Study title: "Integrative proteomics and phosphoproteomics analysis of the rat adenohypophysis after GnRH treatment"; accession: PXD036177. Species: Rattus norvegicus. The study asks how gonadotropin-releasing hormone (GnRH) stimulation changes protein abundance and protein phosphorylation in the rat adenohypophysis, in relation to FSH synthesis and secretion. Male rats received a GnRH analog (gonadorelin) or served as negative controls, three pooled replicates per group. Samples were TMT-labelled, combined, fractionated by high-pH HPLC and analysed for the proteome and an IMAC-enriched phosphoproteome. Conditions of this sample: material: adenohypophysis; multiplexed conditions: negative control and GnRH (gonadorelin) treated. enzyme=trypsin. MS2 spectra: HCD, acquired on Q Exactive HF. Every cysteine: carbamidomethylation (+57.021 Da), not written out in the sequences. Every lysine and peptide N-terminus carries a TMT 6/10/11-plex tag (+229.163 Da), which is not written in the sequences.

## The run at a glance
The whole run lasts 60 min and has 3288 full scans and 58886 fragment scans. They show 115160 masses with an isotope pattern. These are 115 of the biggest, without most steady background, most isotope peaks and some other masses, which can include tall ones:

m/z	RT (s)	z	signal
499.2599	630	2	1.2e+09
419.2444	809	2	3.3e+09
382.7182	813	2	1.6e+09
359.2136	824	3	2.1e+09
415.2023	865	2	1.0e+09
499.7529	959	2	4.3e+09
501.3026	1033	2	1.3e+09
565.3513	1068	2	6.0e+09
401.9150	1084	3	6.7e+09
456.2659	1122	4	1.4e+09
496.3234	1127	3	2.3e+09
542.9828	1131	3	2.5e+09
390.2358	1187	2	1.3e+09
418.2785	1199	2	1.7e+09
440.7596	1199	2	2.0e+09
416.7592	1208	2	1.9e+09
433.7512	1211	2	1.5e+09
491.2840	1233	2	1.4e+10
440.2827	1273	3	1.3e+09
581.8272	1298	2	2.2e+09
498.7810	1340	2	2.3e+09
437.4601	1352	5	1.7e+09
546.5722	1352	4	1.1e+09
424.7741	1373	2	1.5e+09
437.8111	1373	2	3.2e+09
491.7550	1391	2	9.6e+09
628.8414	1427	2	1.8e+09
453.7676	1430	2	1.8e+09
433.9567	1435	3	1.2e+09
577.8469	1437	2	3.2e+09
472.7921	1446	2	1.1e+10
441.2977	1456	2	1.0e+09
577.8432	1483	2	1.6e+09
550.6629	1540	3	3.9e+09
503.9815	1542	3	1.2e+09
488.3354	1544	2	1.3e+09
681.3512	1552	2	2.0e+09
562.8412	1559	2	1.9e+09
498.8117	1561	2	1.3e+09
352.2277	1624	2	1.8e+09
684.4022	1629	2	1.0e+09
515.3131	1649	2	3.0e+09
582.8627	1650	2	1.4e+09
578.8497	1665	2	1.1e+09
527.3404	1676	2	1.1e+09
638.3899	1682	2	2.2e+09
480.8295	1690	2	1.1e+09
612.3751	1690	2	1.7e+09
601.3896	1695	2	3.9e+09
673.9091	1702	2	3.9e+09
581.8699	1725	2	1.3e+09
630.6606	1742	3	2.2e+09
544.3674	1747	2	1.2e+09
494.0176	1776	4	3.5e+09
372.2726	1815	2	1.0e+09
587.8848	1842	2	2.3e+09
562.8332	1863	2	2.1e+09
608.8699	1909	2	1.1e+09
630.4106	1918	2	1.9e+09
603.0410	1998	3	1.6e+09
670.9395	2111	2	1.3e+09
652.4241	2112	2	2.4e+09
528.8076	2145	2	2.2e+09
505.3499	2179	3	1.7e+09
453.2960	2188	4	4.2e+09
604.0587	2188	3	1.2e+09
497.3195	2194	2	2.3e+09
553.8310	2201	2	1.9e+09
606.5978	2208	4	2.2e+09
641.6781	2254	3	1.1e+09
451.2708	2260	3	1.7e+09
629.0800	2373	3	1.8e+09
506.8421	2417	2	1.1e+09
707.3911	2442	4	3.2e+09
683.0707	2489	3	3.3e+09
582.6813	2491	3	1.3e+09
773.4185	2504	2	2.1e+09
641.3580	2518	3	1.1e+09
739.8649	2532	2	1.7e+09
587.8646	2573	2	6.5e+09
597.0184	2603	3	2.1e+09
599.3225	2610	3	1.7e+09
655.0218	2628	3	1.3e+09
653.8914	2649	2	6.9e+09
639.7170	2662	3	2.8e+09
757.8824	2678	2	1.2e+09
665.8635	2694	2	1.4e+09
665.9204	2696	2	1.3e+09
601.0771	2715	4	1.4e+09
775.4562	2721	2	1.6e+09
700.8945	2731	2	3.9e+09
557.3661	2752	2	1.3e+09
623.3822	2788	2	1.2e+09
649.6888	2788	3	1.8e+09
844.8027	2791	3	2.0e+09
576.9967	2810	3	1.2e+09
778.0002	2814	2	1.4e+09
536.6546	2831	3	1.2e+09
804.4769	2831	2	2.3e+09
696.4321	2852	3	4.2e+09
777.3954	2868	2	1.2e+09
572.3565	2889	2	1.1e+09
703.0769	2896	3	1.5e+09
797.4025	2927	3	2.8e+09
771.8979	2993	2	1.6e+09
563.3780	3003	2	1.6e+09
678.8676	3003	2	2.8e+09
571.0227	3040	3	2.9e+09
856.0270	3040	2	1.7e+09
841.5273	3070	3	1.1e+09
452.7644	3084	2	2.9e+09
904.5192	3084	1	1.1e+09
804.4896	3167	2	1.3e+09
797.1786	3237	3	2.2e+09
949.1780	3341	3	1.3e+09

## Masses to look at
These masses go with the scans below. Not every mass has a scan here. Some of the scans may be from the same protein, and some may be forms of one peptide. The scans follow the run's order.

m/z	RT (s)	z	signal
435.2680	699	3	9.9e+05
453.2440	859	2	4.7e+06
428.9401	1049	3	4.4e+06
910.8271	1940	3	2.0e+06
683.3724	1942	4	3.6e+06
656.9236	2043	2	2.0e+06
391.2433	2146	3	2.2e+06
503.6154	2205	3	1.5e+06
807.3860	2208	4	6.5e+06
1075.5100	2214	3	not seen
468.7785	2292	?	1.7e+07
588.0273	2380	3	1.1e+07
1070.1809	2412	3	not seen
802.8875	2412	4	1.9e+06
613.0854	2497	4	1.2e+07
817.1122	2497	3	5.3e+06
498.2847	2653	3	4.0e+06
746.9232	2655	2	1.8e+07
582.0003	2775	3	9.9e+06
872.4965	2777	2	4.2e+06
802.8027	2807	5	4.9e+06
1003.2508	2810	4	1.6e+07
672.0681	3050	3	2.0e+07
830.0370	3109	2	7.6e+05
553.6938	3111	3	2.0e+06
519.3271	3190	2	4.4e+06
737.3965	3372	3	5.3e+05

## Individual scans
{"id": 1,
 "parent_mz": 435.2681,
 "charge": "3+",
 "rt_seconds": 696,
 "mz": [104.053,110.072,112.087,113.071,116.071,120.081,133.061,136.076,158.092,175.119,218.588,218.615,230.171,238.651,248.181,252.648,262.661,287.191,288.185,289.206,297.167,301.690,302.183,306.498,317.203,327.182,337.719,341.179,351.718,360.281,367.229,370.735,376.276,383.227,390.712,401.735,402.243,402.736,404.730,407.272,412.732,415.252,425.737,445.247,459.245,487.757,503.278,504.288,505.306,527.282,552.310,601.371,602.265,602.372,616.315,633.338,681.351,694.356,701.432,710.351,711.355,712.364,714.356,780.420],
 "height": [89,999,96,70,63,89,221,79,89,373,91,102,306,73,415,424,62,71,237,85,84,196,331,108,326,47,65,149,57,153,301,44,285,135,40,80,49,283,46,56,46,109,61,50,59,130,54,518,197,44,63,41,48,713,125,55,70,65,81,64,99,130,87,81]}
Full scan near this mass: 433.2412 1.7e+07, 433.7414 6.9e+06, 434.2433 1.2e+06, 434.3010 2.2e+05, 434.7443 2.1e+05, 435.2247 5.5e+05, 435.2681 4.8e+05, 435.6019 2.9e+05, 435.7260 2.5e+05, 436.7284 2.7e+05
Candidate: HHVVPEK
Certainty: probable
Other possibilities: none
From: Plexin-B1 (Plxnb1, D3ZDX5)
Identified fragments:
* 376.276 = y1
* 602.372 = y3
* 301.690 = y3++
* 367.229 = b1
* 504.288 = b2
* 252.648 = b2++
* 302.183 = b3++
* 351.718 = b4++
* 110.072 = immonium H
* 230.171 = cleaved tag

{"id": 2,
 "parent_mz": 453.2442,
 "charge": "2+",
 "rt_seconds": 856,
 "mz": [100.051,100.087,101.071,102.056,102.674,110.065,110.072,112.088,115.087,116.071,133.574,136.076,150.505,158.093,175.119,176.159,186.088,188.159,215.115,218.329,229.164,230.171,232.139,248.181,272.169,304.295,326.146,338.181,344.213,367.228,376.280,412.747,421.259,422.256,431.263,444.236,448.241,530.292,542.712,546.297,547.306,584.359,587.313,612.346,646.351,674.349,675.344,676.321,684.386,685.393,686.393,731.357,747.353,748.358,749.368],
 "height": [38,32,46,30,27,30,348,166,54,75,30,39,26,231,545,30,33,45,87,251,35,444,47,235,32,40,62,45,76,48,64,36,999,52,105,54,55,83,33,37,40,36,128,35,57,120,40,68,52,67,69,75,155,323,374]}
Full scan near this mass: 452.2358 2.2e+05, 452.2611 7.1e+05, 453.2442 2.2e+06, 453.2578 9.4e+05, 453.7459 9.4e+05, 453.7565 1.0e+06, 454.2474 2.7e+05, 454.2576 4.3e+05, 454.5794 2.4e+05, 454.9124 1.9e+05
Candidate: GGWGSGR
Certainty: uncertain
Other possibilities: none
Identified fragments:
* 175.119 = y1
* 232.139 = y2
* 344.213 = b2
* 530.292 = b3
* 587.313 = b4
* 674.349 = b5
* 731.357 = b6
* 158.093 = y1-NH3
* 215.115 = y2-NH3
* 646.351 = a5
* 444.236 = p-H2O++
* 112.088 = immonium R-NH3
* 230.171 = cleaved tag

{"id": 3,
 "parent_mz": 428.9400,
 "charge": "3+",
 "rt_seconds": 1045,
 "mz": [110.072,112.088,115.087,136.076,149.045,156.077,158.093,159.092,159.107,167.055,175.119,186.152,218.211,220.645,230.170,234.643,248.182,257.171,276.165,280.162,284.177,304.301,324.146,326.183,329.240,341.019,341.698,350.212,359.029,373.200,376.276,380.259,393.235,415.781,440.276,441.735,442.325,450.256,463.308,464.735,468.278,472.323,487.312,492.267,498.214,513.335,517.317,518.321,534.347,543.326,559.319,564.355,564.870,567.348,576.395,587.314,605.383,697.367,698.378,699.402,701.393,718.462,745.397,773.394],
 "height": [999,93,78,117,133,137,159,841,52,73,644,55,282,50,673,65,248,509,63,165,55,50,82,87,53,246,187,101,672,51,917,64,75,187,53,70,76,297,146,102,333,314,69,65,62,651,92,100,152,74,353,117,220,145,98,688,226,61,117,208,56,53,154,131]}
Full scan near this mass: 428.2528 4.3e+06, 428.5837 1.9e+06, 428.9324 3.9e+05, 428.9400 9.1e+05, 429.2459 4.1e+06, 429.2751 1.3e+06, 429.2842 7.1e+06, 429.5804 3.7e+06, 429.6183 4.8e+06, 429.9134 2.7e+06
Candidate: THVIAASK
Certainty: secure
Other possibilities: none
From: WD repeat-containing protein 35 (Wdr35, A6N6J5)
Identified fragments:
* 376.276 = y1
* 463.308 = y2
* 534.347 = y3
* 605.383 = y4
* 718.462 = y5
* 468.278 = b2
* 234.643 = b2++
* 567.348 = b3
* 284.177 = b3++
* 517.317 = y3-NH3
* 110.072 = immonium H
* 230.170 = cleaved tag

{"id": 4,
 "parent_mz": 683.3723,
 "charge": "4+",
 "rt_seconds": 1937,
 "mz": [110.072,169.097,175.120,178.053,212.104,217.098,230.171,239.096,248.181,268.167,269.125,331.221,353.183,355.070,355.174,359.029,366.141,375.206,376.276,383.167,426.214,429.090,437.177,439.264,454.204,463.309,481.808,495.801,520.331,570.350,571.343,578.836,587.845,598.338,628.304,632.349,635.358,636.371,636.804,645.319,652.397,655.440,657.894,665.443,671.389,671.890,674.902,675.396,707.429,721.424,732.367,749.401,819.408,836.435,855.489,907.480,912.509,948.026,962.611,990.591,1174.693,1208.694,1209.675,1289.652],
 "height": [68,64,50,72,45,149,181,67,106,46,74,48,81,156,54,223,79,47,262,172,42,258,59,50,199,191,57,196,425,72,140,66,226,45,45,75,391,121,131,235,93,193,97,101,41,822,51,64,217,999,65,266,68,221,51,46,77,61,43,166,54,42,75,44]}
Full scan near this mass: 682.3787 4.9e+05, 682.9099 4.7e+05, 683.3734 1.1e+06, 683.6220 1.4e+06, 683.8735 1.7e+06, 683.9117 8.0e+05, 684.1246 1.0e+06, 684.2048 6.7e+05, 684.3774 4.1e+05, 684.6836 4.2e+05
Candidate: RPAEPPLPSPAVPGGGNASNN(+0.98)GSK
Certainty: secure
Other possibilities: none
From: Ribonucleoprotein PTB-binding 1 (Raver1, Q5XI28)
Identified fragments:
* 376.276 = y1
* 463.309 = y2
* 520.331 = y3
* 635.358 = y4
* 749.401 = y5
* 375.206 = y5++
* 836.435 = y6
* 907.480 = y7
* 1289.652 = y12
* 645.319 = y12++
* 439.264 = b6++
* 990.591 = b7
* 495.801 = b7++
* 1174.693 = b9
* 587.845 = b9++
* 636.371 = b10++
* 671.890 = b11++
* 721.424 = b12++
* 855.489 = b16++
* 912.509 = b17++
* 948.026 = b18++
* 732.367 = y5-NH3
* 819.408 = y6-NH3
* 636.804 = y12-NH3++
* 578.836 = b9-H2O++
* 169.097 = internal PA
* 212.104 = internal PGG
* 268.167 = internal PAV
* 269.125 = internal PGGG
* 353.183 = internal PSPA
* 383.167 = internal PGGGN
* 454.204 = internal PGGGNA
* 230.171 = cleaved tag

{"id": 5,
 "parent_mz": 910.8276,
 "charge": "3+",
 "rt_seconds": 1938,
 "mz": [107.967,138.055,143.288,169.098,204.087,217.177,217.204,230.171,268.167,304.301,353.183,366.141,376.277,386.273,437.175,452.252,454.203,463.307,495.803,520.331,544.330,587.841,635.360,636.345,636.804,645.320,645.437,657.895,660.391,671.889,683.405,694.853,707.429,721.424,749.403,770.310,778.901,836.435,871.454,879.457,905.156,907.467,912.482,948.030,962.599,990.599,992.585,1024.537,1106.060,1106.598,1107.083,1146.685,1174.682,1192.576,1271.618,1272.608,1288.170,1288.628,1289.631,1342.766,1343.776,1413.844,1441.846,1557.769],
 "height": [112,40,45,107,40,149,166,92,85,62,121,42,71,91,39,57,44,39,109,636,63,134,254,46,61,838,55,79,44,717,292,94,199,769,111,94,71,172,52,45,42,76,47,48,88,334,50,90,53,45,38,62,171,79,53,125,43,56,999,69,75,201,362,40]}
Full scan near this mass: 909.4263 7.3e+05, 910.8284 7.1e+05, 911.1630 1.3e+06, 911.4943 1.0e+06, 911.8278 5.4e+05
The same neutral mass as scan 4, at another charge and at about the same time. Shared peaks include scan 4's y2, y3, y4, y5, y6, y7, y12 and y12++.
Candidate: RPAEPPLPSPAVPGGGNASNN(+0.98)GSK
Certainty: secure
Other possibilities: none
From: Ribonucleoprotein PTB-binding 1 (Raver1, Q5XI28)
Identified fragments:
* 376.277 = y1
* 463.307 = y2
* 520.331 = y3
* 635.360 = y4
* 749.403 = y5
* 836.435 = y6
* 907.467 = y7
* 1192.576 = y11
* 1289.631 = y12
* 645.320 = y12++
* 694.853 = y13++
* 778.901 = y15++
* 1024.537 = y20++
* 386.273 = b1
* 683.405 = b4
* 990.599 = b7
* 495.803 = b7++
* 544.330 = b8++
* 1174.682 = b9
* 587.841 = b9++
* 1342.766 = b11
* 671.889 = b11++
* 1441.846 = b12
* 721.424 = b12++
* 948.030 = b18++
* 1271.618 = y12-H2O
* 1272.608 = y12-NH3
* 636.804 = y12-NH3++
* 962.599 = a7
* 1146.685 = a9
* 1413.844 = a12
* 905.156 = p-NH3+++
* 169.098 = internal PA
* 268.167 = internal PAV
* 353.183 = internal PSPA
* 452.252 = internal PSPAV
* 454.203 = internal PGGGNA
* 230.171 = cleaved tag
* 1343.776 = b11 13C

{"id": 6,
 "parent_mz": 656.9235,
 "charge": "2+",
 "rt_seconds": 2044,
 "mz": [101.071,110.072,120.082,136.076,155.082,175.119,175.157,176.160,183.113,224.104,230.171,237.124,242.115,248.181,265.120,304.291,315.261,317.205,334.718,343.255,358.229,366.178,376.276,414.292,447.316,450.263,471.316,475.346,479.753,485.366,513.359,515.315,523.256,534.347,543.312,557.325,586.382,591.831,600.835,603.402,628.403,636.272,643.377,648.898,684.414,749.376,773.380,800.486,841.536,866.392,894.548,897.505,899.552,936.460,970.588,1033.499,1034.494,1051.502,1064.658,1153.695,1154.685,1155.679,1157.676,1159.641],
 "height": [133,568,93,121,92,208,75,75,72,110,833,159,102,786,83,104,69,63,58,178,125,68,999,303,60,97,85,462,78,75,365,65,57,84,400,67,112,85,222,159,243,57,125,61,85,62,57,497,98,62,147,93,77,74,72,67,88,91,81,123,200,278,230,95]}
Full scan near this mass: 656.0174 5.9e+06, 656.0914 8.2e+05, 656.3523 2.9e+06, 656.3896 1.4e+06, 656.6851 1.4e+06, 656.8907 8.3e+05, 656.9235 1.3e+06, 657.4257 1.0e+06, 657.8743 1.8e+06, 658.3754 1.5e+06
Candidate: IAVPNNVK
Certainty: probable
Other possibilities: none
From: WD repeat-containing protein 35 (Wdr35, A6N6J5)
Identified fragments:
* 376.276 = y1
* 475.346 = y2
* 800.486 = y5
* 899.552 = y6
* 970.588 = y7
* 343.255 = b1
* 414.292 = b2
* 513.359 = b3
* 315.261 = a1
* 485.366 = a3
* 230.171 = cleaved tag

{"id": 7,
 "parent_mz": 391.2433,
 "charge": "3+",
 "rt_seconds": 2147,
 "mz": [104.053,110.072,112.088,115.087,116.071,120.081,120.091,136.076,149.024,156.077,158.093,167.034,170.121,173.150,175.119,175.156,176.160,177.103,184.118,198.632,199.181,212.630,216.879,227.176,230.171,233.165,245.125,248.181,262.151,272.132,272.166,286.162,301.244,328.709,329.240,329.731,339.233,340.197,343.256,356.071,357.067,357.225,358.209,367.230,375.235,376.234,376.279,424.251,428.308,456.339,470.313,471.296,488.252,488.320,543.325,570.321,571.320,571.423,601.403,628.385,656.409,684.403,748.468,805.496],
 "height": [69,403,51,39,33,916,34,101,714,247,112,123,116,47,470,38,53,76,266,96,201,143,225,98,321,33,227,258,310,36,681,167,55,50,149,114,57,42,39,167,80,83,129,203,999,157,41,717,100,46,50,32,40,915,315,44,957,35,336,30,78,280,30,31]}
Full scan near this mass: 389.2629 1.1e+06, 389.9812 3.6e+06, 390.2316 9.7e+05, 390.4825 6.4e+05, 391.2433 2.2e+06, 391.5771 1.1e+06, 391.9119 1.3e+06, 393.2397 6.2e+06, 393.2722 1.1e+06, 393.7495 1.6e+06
Candidate: HGFLILSR
Certainty: secure
Other possibilities: none
From: Cleavage and polyadenylation specific factor 1 (Cpsf1, A0A0G2JYV2)
Identified fragments:
* 175.119 = y1
* 262.151 = y2
* 375.235 = y3
* 488.320 = y4
* 601.403 = y5
* 748.468 = y6
* 805.496 = y7
* 367.230 = b1
* 184.118 = b1++
* 424.251 = b2
* 212.630 = b2++
* 571.320 = b3
* 286.162 = b3++
* 684.403 = b4
* 158.093 = y1-NH3
* 245.125 = y2-NH3
* 357.225 = y3-H2O
* 358.209 = y3-NH3
* 470.313 = y4-H2O
* 471.296 = y4-NH3
* 339.233 = a1
* 543.325 = a3
* 656.409 = a4
* 199.181 = internal LI-CO
* 227.176 = internal LI
* 110.072 = immonium H
* 112.088 = immonium R-NH3
* 120.081 = immonium F
* 230.171 = cleaved tag

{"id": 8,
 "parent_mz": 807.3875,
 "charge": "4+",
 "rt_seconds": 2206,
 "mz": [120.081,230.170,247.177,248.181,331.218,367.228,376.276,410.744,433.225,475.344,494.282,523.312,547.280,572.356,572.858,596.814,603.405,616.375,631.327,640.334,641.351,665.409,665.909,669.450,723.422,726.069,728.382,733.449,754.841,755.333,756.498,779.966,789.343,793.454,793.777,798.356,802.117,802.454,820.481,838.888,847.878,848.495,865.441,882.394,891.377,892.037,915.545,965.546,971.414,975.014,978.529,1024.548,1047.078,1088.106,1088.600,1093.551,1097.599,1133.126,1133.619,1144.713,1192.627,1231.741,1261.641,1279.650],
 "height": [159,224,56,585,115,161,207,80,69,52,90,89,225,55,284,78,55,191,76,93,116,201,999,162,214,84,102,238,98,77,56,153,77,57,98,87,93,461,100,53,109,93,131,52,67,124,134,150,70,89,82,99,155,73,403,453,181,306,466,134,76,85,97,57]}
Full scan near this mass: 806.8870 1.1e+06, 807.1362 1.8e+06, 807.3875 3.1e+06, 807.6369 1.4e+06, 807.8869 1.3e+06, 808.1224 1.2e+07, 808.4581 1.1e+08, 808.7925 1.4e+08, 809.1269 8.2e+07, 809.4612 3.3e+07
Candidate: TLRECCDTQDSVSCFSTQSPLM(+15.99)K at M+2
Certainty: probable
Other possibilities: none
From: Vitamin D-binding protein (Gc, P04276)
Identified fragments:
* 376.276 = y1
* 523.312 = y2
* 733.449 = y4
* 367.228 = y4++
* 820.481 = y5
* 410.744 = y5++
* 331.218 = b1
* 754.841 = b10++
* 798.356 = b11++
* 971.414 = b14++
* 669.450 = y4-CH4SO
* 789.343 = b11-H2O++
* 838.888 = b12-H2O++
* 882.394 = b13-H2O++
* 120.081 = immonium F
* 230.170 = cleaved tag

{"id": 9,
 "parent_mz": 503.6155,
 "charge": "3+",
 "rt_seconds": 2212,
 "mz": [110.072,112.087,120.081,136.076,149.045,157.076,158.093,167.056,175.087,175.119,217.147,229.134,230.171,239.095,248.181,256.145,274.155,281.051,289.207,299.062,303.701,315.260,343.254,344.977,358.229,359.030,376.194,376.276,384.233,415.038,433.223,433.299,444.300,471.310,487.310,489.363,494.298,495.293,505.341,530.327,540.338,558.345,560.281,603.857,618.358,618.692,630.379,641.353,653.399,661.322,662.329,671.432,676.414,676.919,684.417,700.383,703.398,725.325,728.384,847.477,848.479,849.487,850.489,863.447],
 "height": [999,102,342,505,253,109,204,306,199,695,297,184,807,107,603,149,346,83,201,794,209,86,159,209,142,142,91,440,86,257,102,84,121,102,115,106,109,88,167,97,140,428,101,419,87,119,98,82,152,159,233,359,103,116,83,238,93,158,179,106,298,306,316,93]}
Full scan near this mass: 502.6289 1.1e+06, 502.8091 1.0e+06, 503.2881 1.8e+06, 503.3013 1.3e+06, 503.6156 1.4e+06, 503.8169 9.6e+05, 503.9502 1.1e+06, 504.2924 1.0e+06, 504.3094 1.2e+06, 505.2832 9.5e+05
Candidate: QLSLLTTM(+15.99)SNR
Certainty: secure
Other possibilities: none
From: a variant or close relative of Vitamin D-binding protein (Gc, P04276)
Identified fragments:
* 175.119 = y1
* 376.194 = y3
* 725.325 = y6
* 358.229 = b1
* 471.310 = b2
* 558.345 = b3
* 671.432 = b4
* 158.093 = y1-NH3
* 560.281 = y5-CH4SO
* 661.322 = y6-CH4SO
* 540.338 = b3-H2O
* 112.087 = immonium R-NH3
* 230.171 = cleaved tag

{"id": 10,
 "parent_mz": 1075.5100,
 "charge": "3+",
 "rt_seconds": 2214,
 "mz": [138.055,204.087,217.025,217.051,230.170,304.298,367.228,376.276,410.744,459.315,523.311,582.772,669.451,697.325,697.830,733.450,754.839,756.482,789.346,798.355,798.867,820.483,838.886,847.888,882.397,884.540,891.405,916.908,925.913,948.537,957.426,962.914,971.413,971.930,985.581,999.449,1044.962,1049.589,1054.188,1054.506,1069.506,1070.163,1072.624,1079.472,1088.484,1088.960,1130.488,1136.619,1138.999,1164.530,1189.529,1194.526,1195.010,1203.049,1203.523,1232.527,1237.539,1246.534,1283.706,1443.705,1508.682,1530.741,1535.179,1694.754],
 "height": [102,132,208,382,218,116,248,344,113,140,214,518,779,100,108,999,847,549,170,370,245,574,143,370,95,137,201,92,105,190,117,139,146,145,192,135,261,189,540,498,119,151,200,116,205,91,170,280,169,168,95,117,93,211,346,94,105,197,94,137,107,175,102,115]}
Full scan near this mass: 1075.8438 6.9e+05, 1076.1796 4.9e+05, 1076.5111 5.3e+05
Candidate: TLRECCDTQDSVSCFSTQSPLM(+15.99)K
Certainty: secure
Other possibilities: none
From: Vitamin D-binding protein (Gc, P04276)
Identified fragments:
* 376.276 = y1
* 523.311 = y2
* 733.450 = y4
* 367.228 = y4++
* 820.483 = y5
* 410.744 = y5++
* 948.537 = y6
* 1049.589 = y7
* 1136.619 = y8
* 1283.706 = y9
* 1443.705 = y10
* 1530.741 = y11
* 1164.530 = b7
* 582.772 = b7++
* 697.325 = b9++
* 1508.682 = b10
* 754.839 = b10++
* 798.355 = b11++
* 1694.754 = b12
* 847.888 = b12++
* 891.405 = b13++
* 971.413 = b14++
* 1044.962 = b15++
* 1088.484 = b16++
* 1138.999 = b17++
* 1246.534 = b19++
* 459.315 = y2-CH4SO
* 669.451 = y4-CH4SO
* 756.482 = y5-CH4SO
* 884.540 = y6-CH4SO
* 1072.624 = y8-CH4SO
* 789.346 = b11-H2O++
* 838.886 = b12-H2O++
* 882.397 = b13-H2O++
* 962.914 = b14-NH3++
* 1079.472 = b16-H2O++
* 1130.488 = b17-NH3++
* 1194.526 = b18-NH3++
* 1237.539 = b19-H2O++
* 1069.506 = p-H2O+++
* 230.170 = cleaved tag
* 697.830 = b9++ 13C

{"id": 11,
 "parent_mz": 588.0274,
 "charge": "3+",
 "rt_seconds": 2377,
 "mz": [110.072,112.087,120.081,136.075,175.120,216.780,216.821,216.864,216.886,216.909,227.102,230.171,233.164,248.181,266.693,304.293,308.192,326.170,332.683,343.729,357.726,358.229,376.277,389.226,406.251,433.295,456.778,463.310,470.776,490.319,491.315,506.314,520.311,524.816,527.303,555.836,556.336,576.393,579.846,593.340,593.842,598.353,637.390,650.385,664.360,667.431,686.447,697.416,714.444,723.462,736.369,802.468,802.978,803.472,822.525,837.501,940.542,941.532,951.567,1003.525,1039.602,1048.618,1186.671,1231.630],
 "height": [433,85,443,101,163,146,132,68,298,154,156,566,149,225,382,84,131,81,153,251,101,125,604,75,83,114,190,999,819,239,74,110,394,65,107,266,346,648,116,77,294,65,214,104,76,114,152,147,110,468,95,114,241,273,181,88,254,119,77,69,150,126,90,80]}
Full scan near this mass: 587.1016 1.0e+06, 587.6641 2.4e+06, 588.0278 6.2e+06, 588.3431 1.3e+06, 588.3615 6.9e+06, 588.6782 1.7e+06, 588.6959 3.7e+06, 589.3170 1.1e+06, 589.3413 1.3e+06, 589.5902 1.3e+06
Candidate: RTQVPEVFLSK
Certainty: secure
Other possibilities: none
From: Vitamin D-binding protein (Gc, P04276)
Identified fragments:
* 376.277 = y1
* 463.310 = y2
* 576.393 = y3
* 723.462 = y4
* 822.525 = y5
* 951.567 = y6
* 1048.618 = y7
* 524.816 = y7++
* 308.192 = b3++
* 714.444 = b4
* 357.726 = b4++
* 406.251 = b5++
* 940.542 = b6
* 470.776 = b6++
* 1039.602 = b7
* 520.311 = b7++
* 1186.671 = b8
* 593.842 = b8++
* 650.385 = b9++
* 598.353 = b3-NH3
* 697.416 = b4-NH3
* 686.447 = a4
* 227.102 = internal PE
* 326.170 = internal VPE
* 112.087 = immonium R-NH3
* 120.081 = immonium F
* 230.171 = cleaved tag

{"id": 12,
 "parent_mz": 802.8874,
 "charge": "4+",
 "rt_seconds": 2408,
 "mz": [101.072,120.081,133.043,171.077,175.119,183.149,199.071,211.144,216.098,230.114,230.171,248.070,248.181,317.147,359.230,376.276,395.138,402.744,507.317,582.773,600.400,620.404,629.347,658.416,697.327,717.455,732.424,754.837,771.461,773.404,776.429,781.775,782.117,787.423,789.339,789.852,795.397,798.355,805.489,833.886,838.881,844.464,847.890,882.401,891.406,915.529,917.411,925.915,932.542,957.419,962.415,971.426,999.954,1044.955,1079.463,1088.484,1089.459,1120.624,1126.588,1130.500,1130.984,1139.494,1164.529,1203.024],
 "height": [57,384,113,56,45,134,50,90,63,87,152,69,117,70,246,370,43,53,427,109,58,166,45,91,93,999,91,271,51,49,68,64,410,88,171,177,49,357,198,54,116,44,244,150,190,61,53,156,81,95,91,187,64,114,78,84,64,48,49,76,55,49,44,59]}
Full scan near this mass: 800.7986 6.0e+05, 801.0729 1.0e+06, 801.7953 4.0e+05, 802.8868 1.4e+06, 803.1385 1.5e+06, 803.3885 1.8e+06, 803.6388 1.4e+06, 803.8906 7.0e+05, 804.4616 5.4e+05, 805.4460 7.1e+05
Compared with scan 10, the neutral mass is about 15.99 Da lighter. Recurring here: scan 10's b10++, b11++, b12++, b13++, b14++, b15++, b16++ and y1. Shifted by that mass, divided by the ion's charge: that scan's y2 to 507.317, y4 to 717.455, y4++ to 359.230, y5++ to 402.744, y6 to 932.542.
Candidate: TLRECCDTQDSVSCFSTQSPLMK
Certainty: secure
Other possibilities: none
From: Vitamin D-binding protein (Gc, P04276)
Identified fragments:
* 376.276 = y1
* 507.317 = y2
* 620.404 = y3
* 717.455 = y4
* 359.230 = y4++
* 402.744 = y5++
* 932.542 = y6
* 1120.624 = y8
* 600.400 = b3
* 1164.529 = b7
* 582.773 = b7++
* 697.327 = b9++
* 754.837 = b10++
* 798.355 = b11++
* 847.890 = b12++
* 891.406 = b13++
* 971.426 = b14++
* 1044.955 = b15++
* 1088.484 = b16++
* 1203.024 = b18++
* 915.529 = y6-NH3
* 789.339 = b11-H2O++
* 789.852 = b11-NH3++
* 838.881 = b12-H2O++
* 882.401 = b13-H2O++
* 962.415 = b14-H2O++
* 1079.463 = b16-H2O++
* 183.149 = internal PL-CO
* 211.144 = internal PL
* 216.098 = internal QS
* 230.114 = internal TQ
* 248.070 = internal SC
* 317.147 = internal STQ
* 395.138 = internal SCF
* 101.072 = immonium Q
* 120.081 = immonium F
* 133.043 = immonium C(cam)
* 230.171 = cleaved tag

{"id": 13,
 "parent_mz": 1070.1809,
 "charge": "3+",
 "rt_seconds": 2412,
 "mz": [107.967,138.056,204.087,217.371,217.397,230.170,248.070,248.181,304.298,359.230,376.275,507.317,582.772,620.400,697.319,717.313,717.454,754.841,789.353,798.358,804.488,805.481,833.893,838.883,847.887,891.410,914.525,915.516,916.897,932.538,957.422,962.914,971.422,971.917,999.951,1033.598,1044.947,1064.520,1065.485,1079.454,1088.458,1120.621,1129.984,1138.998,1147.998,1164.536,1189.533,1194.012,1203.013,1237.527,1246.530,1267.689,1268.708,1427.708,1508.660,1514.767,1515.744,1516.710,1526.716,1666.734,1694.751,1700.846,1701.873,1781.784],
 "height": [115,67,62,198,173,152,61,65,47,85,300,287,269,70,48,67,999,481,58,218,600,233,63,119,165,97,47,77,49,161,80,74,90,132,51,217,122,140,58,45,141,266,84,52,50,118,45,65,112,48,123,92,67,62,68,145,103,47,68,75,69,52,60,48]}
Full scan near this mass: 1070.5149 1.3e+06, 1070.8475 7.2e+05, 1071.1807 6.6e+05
Same neutral mass as scan 12, at another charge and at about the same time. Recurring here: that scan's b18++, y1, y2, y3, y4, y4++, y6 and y8.
Candidate: TLRECCDTQDSVSCFSTQSPLMK
Certainty: secure
Other possibilities: none
From: Vitamin D-binding protein (Gc, P04276)
Identified fragments:
* 376.275 = y1
* 507.317 = y2
* 620.400 = y3
* 717.454 = y4
* 359.230 = y4++
* 804.488 = y5
* 932.538 = y6
* 1033.598 = y7
* 1120.621 = y8
* 1267.689 = y9
* 1427.708 = y10
* 1514.767 = y11
* 1700.846 = y13
* 1164.536 = b7
* 582.772 = b7++
* 697.319 = b9++
* 1508.660 = b10
* 754.841 = b10++
* 798.358 = b11++
* 1694.751 = b12
* 847.887 = b12++
* 1781.784 = b13
* 891.410 = b13++
* 971.422 = b14++
* 1044.947 = b15++
* 1088.458 = b16++
* 1138.998 = b17++
* 1203.013 = b18++
* 1246.530 = b19++
* 914.525 = y6-H2O
* 915.516 = y6-NH3
* 789.353 = b11-H2O++
* 838.883 = b12-H2O++
* 962.914 = b14-NH3++
* 1079.454 = b16-H2O++
* 1129.984 = b17-H2O++
* 1194.012 = b18-H2O++
* 1237.527 = b19-H2O++
* 1064.520 = p-NH3+++
* 248.070 = internal SC
* 230.170 = cleaved tag
* 971.917 = b14++ 13C

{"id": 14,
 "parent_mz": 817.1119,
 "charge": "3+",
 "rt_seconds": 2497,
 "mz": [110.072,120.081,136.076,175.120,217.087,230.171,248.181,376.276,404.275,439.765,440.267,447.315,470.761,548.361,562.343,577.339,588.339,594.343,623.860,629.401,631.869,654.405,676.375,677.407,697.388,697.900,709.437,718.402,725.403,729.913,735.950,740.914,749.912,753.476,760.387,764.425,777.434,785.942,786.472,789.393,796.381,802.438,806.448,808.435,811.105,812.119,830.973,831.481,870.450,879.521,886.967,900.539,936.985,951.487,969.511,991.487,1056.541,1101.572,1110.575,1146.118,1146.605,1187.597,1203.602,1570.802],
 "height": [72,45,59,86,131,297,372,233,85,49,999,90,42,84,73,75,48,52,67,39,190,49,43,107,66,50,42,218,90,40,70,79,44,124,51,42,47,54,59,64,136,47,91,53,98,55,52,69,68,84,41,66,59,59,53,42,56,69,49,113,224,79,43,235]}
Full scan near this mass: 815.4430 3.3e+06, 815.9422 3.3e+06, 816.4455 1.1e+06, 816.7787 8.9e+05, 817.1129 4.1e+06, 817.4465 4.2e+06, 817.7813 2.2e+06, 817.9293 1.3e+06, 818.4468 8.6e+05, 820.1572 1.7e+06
Candidate: ALRPPDPQAAFSYEETAK
Certainty: secure
Other possibilities: none
From: Plexin-B1 (Plxnb1, D3ZDX5)
Identified fragments:
* 376.276 = y1
* 447.315 = y2
* 548.361 = y3
* 677.407 = y4
* 806.448 = y5
* 969.511 = y6
* 1056.541 = y7
* 1203.602 = y8
* 1570.802 = y12
* 879.521 = b6
* 440.267 = b6++
* 588.339 = b9++
* 623.860 = b10++
* 697.388 = b11++
* 740.914 = b12++
* 886.967 = b14++
* 951.487 = b15++
* 811.105 = p-H2O+++
* 120.081 = immonium F
* 136.076 = immonium Y
* 230.171 = cleaved tag

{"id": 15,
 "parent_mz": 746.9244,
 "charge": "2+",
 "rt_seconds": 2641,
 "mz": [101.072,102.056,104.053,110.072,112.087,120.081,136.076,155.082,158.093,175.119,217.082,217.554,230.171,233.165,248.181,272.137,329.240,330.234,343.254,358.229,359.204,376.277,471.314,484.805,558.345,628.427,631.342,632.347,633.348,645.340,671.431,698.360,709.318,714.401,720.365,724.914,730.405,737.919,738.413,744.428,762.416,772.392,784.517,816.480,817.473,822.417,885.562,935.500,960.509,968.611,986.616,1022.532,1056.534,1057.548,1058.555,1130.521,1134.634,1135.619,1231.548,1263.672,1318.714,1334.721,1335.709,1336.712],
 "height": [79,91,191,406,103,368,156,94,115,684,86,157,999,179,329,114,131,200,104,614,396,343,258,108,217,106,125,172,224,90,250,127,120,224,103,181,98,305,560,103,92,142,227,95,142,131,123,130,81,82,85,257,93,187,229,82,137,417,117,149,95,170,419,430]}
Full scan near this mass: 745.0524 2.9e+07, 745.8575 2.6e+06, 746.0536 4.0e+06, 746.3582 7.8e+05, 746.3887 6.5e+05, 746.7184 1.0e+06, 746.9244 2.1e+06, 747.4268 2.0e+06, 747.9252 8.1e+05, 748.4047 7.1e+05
Against scan 9, the neutral mass is about 15.99 Da lighter. Shared peaks include that scan's b1, b2, b3, b4 and y1.
Candidate: QLSLLTTMSNR
Certainty: secure
Other possibilities: none
From: a variant or close relative of Vitamin D-binding protein (Gc, P04276)
Identified fragments:
* 175.119 = y1
* 822.417 = y7
* 935.500 = y8
* 1022.532 = y9
* 1135.619 = y10
* 358.229 = b1
* 471.314 = b2
* 558.345 = b3
* 671.431 = b4
* 784.517 = b5
* 885.562 = b6
* 986.616 = b7
* 1318.714 = b10
* 158.093 = y1-NH3
* 272.137 = y2-NH3
* 330.234 = a1
* 737.919 = p-H2O++
* 738.413 = p-NH3++
* 101.072 = immonium Q
* 104.053 = immonium M
* 112.087 = immonium R-NH3
* 230.171 = cleaved tag

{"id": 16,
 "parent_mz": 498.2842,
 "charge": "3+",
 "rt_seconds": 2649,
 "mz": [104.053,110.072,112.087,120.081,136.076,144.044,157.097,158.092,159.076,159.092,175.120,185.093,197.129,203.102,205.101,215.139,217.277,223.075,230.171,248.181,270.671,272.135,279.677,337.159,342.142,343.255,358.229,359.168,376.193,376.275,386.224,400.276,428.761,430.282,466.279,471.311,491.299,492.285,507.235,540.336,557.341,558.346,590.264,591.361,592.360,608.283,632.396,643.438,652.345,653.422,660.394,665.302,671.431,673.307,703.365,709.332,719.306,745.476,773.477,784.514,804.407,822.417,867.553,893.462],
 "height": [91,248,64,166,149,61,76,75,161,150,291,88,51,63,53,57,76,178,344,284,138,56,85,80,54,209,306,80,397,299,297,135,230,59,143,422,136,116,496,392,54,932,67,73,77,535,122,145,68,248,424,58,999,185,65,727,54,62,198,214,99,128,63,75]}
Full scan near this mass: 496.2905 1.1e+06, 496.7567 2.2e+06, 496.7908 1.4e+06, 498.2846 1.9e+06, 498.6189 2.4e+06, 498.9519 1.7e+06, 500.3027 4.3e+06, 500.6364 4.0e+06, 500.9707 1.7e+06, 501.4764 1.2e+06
The same neutral mass as scan 15, at another charge and at about the same time. Recurring here: that scan's b1, b2, b3, b4, b5, y1 and y7.
Candidate: QLSLLTTMSNR
Certainty: secure
Other possibilities: none
From: a variant or close relative of Vitamin D-binding protein (Gc, P04276)
Identified fragments:
* 175.120 = y1
* 376.193 = y3
* 507.235 = y4
* 608.283 = y5
* 709.332 = y6
* 822.417 = y7
* 358.229 = b1
* 471.311 = b2
* 558.346 = b3
* 671.431 = b4
* 784.514 = b5
* 158.092 = y1-NH3
* 272.135 = y2-NH3
* 359.168 = y3-NH3
* 804.407 = y7-H2O
* 540.336 = b3-H2O
* 653.422 = b4-H2O
* 867.553 = b6-H2O
* 643.438 = a4
* 492.285 = p-H2O+++
* 185.093 = internal TT-H2O
* 197.129 = internal LT-H2O
* 203.102 = internal TT
* 215.139 = internal LT
* 104.053 = immonium M
* 112.087 = immonium R-NH3
* 230.171 = cleaved tag

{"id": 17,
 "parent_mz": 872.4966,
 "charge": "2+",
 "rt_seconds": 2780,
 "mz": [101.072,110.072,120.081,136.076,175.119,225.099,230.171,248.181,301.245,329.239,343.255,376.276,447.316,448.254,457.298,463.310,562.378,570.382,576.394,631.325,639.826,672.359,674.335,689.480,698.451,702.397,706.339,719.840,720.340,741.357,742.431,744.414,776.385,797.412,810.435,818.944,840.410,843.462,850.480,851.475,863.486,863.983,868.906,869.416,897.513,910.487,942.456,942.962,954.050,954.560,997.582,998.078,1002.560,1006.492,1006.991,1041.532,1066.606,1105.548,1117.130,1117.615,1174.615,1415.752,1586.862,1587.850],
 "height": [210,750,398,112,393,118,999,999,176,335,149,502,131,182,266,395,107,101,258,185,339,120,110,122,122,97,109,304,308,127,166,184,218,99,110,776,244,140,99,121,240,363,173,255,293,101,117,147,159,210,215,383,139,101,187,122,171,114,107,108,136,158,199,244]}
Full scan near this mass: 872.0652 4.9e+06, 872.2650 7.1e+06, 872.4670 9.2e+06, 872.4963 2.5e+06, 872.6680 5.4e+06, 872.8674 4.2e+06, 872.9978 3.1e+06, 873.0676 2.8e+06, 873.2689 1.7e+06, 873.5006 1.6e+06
Candidate: VQIQLENLESSVR
Certainty: secure
Other possibilities: none
From: Plexin-B1 (Plxnb1, D3ZDX5)
Identified fragments:
* 175.119 = y1
* 448.254 = y4
* 1174.615 = y10
* 1415.752 = y12
* 329.239 = b1
* 457.298 = b2
* 570.382 = b3
* 301.245 = a1
* 863.486 = p-H2O++
* 863.983 = p-NH3++
* 101.072 = immonium Q
* 230.171 = cleaved tag
Another precursor seems to contribute: SGDAAIVDM(+15.99)VPGKPM(+15.99)CVESFSDYPPLGR, 4+, precursor 872.19. Ions: b5 631.325, y6 702.397, b6 744.414, b9 1105.548

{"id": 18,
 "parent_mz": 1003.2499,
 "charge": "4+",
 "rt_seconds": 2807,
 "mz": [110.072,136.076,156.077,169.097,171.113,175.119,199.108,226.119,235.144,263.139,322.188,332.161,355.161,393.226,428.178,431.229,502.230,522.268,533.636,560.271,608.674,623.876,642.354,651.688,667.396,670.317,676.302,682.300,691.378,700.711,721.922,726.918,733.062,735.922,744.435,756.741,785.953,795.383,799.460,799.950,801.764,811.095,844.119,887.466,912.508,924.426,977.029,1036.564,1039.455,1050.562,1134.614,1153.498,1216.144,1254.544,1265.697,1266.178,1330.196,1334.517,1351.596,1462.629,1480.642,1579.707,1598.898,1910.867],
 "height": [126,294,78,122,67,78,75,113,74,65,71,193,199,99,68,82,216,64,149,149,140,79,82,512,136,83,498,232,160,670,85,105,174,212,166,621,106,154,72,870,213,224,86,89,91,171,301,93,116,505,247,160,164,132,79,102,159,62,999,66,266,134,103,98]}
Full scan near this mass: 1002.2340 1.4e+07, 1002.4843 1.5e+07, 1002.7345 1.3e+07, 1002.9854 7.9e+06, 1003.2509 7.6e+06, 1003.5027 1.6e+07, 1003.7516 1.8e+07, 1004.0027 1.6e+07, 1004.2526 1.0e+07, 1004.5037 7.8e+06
Candidate: KLCMAALSHQPQEFPAYVEPTNDEICEAFR
Certainty: secure
Other possibilities: none
From: Vitamin D-binding protein (Gc, P04276)
Identified fragments:
* 175.119 = y1
* 322.188 = y2
* 393.226 = y3
* 522.268 = y4
* 682.300 = y5
* 795.383 = y6
* 924.426 = y7
* 1039.455 = y8
* 1153.498 = y9
* 1254.544 = y10
* 1351.596 = y11
* 676.302 = y11++
* 1480.642 = y12
* 1579.707 = y13
* 1910.867 = y16
* 623.876 = b7++
* 667.396 = b8++
* 735.922 = b9++
* 1598.898 = b10
* 799.950 = b10++
* 533.636 = b10+++
* 912.508 = b12++
* 608.674 = b12+++
* 977.029 = b13++
* 651.688 = b13+++
* 1050.562 = b14++
* 700.711 = b14+++
* 733.062 = b15+++
* 1134.614 = b16++
* 756.741 = b16+++
* 1216.144 = b17++
* 811.095 = b17+++
* 844.119 = b18+++
* 1330.196 = b19++
* 1462.629 = y12-H2O
* 726.918 = b9-H2O++
* 169.097 = internal PA
* 171.113 = internal PT-CO
* 199.108 = internal PT
* 226.119 = internal QP
* 235.144 = internal YV-CO
* 263.139 = internal YV
* 332.161 = internal PAY
* 355.161 = internal PQE
* 428.178 = internal PTND
* 431.229 = internal PAYV
* 502.230 = internal PQEF
* 560.271 = internal PAYVE
* 670.317 = internal PQEFPA
* 110.072 = immonium H
* 136.076 = immonium Y

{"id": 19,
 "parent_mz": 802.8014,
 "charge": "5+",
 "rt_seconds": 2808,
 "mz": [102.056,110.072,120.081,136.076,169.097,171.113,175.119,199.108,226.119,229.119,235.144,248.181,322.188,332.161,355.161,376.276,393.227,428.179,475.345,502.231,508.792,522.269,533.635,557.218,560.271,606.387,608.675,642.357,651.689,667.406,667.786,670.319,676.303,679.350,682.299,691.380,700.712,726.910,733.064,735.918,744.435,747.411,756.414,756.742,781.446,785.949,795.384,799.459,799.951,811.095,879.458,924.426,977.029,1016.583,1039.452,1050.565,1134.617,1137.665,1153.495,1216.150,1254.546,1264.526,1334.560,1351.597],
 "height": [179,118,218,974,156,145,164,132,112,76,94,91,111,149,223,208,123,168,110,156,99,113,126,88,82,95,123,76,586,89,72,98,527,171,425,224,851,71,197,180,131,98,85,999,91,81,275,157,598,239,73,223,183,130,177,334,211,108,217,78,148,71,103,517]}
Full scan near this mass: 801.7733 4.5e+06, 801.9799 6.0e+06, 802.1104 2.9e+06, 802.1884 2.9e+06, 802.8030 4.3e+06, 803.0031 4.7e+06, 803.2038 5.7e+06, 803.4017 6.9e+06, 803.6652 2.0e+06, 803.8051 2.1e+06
The same neutral mass as scan 18, at another charge and at about the same time. Recurring here: scan 18's y5, y6, y7, y8, y9, y10, y11 and y11++.
Candidate: KLCMAALSHQPQEFPAYVEPTNDEICEAFR
Certainty: secure
Other possibilities: none
From: Vitamin D-binding protein (Gc, P04276)
Identified fragments:
* 175.119 = y1
* 322.188 = y2
* 393.227 = y3
* 522.269 = y4
* 682.299 = y5
* 795.384 = y6
* 924.426 = y7
* 1039.452 = y8
* 1153.495 = y9
* 1254.546 = y10
* 1351.597 = y11
* 676.303 = y11++
* 735.918 = b9++
* 799.951 = b10++
* 533.635 = b10+++
* 608.675 = b12+++
* 977.029 = b13++
* 651.689 = b13+++
* 1050.565 = b14++
* 700.712 = b14+++
* 733.064 = b15+++
* 1134.617 = b16++
* 756.742 = b16+++
* 1216.150 = b17++
* 811.095 = b17+++
* 1334.560 = y11-NH3
* 667.786 = y11-NH3++
* 726.910 = b9-H2O++
* 169.097 = internal PA
* 171.113 = internal PT-CO
* 199.108 = internal PT
* 226.119 = internal QP
* 229.119 = internal VE
* 332.161 = internal PAY
* 355.161 = internal PQE
* 428.179 = internal PTND
* 502.231 = internal PQEF
* 557.218 = internal PTNDE
* 560.271 = internal PAYVE
* 670.319 = internal PQEFPA
* 102.056 = immonium E
* 110.072 = immonium H
* 120.081 = immonium F
* 136.076 = immonium Y

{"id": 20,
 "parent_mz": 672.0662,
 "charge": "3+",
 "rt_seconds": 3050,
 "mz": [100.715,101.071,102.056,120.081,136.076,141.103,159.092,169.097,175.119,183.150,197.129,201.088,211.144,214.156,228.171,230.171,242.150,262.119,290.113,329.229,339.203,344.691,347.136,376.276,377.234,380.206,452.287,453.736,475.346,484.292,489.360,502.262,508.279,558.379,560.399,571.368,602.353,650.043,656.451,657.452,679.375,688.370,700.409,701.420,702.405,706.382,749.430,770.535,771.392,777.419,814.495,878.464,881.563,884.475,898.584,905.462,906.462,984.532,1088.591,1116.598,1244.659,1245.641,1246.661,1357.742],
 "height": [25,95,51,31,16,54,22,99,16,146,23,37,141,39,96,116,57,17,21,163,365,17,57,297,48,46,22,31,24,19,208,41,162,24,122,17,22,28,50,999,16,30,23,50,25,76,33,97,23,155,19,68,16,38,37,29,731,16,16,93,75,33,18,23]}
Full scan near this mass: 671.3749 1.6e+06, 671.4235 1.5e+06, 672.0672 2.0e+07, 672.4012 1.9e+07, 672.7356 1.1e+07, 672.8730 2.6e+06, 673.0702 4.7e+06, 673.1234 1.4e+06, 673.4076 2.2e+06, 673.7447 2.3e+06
Candidate: FMPTAEPLQLPAIK
Certainty: secure
Other possibilities: none
From: Vitamin D-binding protein (Gc, P04276)
Identified fragments:
* 376.276 = y1
* 489.360 = y2
* 560.399 = y3
* 657.452 = y4
* 329.229 = y4++
* 770.535 = y5
* 508.279 = b2
* 706.382 = b4
* 777.419 = b5
* 906.462 = b6
* 1116.598 = b8
* 1244.659 = b9
* 1357.742 = b10
* 881.563 = y6-NH3
* 688.370 = b4-H2O
* 878.464 = a6
* 141.103 = internal PA-CO
* 169.097 = internal PA
* 183.150 = internal PL-CO
* 201.088 = internal AE
* 211.144 = internal PL
* 214.156 = internal LQ-CO
* 242.150 = internal LQ
* 339.203 = internal PLQ
* 452.287 = internal PLQL
* 101.071 = immonium Q
* 102.056 = immonium E
* 120.081 = immonium F
* 230.171 = cleaved tag

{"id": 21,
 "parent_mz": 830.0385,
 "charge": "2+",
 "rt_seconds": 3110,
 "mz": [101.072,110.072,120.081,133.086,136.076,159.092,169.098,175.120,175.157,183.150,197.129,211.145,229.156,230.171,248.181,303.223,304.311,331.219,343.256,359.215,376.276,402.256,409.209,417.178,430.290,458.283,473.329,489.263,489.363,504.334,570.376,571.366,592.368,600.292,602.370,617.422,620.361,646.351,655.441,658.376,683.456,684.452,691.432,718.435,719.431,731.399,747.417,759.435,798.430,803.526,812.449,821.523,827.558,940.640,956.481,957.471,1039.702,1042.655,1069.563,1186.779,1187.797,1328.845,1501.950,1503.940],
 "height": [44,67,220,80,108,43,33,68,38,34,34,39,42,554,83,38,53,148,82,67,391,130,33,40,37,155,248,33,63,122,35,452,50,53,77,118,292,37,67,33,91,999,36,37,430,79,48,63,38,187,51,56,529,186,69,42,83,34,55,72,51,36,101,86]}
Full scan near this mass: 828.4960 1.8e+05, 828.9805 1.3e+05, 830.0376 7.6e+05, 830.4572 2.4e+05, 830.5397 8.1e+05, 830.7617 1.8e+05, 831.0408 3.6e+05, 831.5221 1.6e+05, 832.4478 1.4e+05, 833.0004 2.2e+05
Candidate: TAAFVLPILQK
Certainty: secure
Other possibilities: none
From: Probable ATP-dependent RNA helicase DDX49 (rCG_38846, A6KA65)
Identified fragments:
* 376.276 = y1
* 504.334 = y2
* 617.422 = y3
* 827.558 = y5
* 940.640 = y6
* 1039.702 = y7
* 1186.779 = y8
* 1328.845 = y10
* 331.219 = b1
* 402.256 = b2
* 620.361 = b4
* 719.431 = b5
* 1042.655 = b8
* 303.223 = a1
* 592.368 = a4
* 691.432 = a5
* 821.523 = p-NH3++
* 101.072 = immonium Q
* 120.081 = immonium F
* 230.171 = cleaved tag

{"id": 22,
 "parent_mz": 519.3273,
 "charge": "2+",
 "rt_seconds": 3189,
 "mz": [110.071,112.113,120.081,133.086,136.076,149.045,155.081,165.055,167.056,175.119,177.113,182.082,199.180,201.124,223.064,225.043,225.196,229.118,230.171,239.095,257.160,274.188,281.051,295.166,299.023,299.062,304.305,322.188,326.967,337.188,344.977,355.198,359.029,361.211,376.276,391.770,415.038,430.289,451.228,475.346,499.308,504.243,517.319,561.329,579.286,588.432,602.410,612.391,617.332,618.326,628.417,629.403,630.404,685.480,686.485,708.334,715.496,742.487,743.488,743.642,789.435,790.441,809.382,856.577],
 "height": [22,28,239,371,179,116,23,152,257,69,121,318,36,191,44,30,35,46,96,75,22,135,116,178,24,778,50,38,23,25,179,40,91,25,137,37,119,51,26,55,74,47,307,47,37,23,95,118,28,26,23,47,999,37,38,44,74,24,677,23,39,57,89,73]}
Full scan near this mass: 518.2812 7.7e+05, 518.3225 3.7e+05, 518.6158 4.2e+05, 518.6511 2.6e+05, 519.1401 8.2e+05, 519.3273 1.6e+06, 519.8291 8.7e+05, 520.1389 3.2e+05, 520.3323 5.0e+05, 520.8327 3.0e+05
Candidate: SLSLILY
Certainty: probable
Other possibilities: none
From: Vitamin D-binding protein (Gc, P04276) (or a close relative)
Identified fragments:
* 182.082 = y1
* 295.166 = y2
* 430.289 = b2
* 517.319 = b3
* 630.404 = b4
* 743.488 = b5
* 856.577 = b6
* 499.308 = b3-H2O
* 612.391 = b4-H2O
* 602.410 = a4
* 715.496 = a5
* 136.076 = immonium Y
* 230.171 = cleaved tag

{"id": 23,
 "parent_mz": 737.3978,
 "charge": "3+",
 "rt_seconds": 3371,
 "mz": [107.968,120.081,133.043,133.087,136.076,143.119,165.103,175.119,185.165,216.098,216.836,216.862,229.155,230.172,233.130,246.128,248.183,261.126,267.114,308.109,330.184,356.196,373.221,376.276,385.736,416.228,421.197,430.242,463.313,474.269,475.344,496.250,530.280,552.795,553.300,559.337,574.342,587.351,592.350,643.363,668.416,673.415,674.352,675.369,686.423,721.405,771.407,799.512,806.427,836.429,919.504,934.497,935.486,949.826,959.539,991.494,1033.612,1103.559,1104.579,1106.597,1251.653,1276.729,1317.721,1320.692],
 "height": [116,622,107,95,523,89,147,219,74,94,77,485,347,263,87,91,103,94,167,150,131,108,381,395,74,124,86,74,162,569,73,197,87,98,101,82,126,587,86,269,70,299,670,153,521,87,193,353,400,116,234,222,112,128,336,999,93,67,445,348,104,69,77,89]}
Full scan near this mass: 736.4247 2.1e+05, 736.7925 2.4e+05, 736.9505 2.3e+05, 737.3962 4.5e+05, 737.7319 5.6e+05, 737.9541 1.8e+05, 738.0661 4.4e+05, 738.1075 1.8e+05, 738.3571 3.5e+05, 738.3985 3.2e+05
Candidate: LSEDPYGIFCLVLTPTR
Certainty: secure
Other possibilities: none
From: Probable ATP-dependent RNA helicase DDX49 (rCG_38846, A6KA65)
Identified fragments:
* 175.119 = y1
* 373.221 = y3
* 474.269 = y4
* 587.351 = y5
* 686.423 = y6
* 799.512 = y7
* 959.539 = y8
* 1106.597 = y9
* 1276.729 = y11
* 559.337 = b3
* 674.352 = b4
* 771.407 = b5
* 991.494 = b7
* 1104.579 = b8
* 1251.653 = b9
* 356.196 = y3-NH3
* 668.416 = y6-H2O
* 233.130 = internal PY-CO
* 261.126 = internal PY
* 308.109 = internal FC
* 120.081 = immonium F
* 133.043 = immonium C(cam)
* 136.076 = immonium Y
* 230.172 = cleaved tag

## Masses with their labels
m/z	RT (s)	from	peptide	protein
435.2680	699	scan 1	HHVVPEK	Plxnb1
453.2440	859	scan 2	GGWGSGR (uncertain)	-
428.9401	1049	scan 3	THVIAASK	Wdr35
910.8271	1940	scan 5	RPAEPPLPSPAVPGGGNASNN(+0.98)GSK	Raver1
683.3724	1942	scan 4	RPAEPPLPSPAVPGGGNASNN(+0.98)GSK	Raver1
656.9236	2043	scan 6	IAVPNNVK	Wdr35
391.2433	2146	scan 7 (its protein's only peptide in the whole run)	HGFLILSR	Cpsf1 (rests on one peptide)
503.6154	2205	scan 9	QLSLLTTM(+15.99)SNR	a variant or close relative of Gc
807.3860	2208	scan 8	TLRECCDTQDSVSCFSTQSPLM(+15.99)K at M+2	Gc
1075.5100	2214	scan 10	TLRECCDTQDSVSCFSTQSPLM(+15.99)K	Gc
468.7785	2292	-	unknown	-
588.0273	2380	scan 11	RTQVPEVFLSK	Gc
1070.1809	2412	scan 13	TLRECCDTQDSVSCFSTQSPLMK	Gc
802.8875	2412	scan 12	TLRECCDTQDSVSCFSTQSPLMK	Gc
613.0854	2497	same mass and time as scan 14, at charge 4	ALRPPDPQAAFSYEETAK	Plxnb1
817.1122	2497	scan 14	ALRPPDPQAAFSYEETAK	Plxnb1
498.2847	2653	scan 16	QLSLLTTMSNR	a variant or close relative of Gc
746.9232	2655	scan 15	QLSLLTTMSNR	a variant or close relative of Gc
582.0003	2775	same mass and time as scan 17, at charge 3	VQIQLENLESSVR	Plxnb1
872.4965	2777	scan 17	VQIQLENLESSVR	Plxnb1
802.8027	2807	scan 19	KLCMAALSHQPQEFPAYVEPTNDEICEAFR	Gc
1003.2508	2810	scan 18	KLCMAALSHQPQEFPAYVEPTNDEICEAFR	Gc
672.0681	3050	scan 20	FMPTAEPLQLPAIK	Gc
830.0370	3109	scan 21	TAAFVLPILQK	Probable ATP-dependent RNA helicase DDX49 (A6KA65)
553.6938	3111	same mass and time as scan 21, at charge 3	TAAFVLPILQK	Probable ATP-dependent RNA helicase DDX49 (A6KA65)
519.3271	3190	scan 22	SLSLILY	Gc (or a close relative)
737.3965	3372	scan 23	LSEDPYGIFCLVLTPTR	Probable ATP-dependent RNA helicase DDX49 (A6KA65)

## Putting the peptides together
- Scans 1, 14 and 17: 3 peptides of Plexin-B1 (Plxnb1, D3ZDX5). These scans cover residues 188-205, 1302-1308 and 1511-1523 of its 2121 residues.
- Scans 3 and 6: 2 peptides of WD repeat-containing protein 35 (Wdr35, A6N6J5). These scans cover residues 9-16 and 428-435 of its 1170 residues.
- Scans 8, 9, 10, 11, 12, 13, 15, 16, 18, 19, 20 and 22: 6 peptides of Vitamin D-binding protein (Gc, P04276) or of its close relatives.
- Scans 21 and 23: 2 peptides of Probable ATP-dependent RNA helicase DDX49 (rCG_38846, A6KA65). These scans cover residues 53-80 of its 497 residues.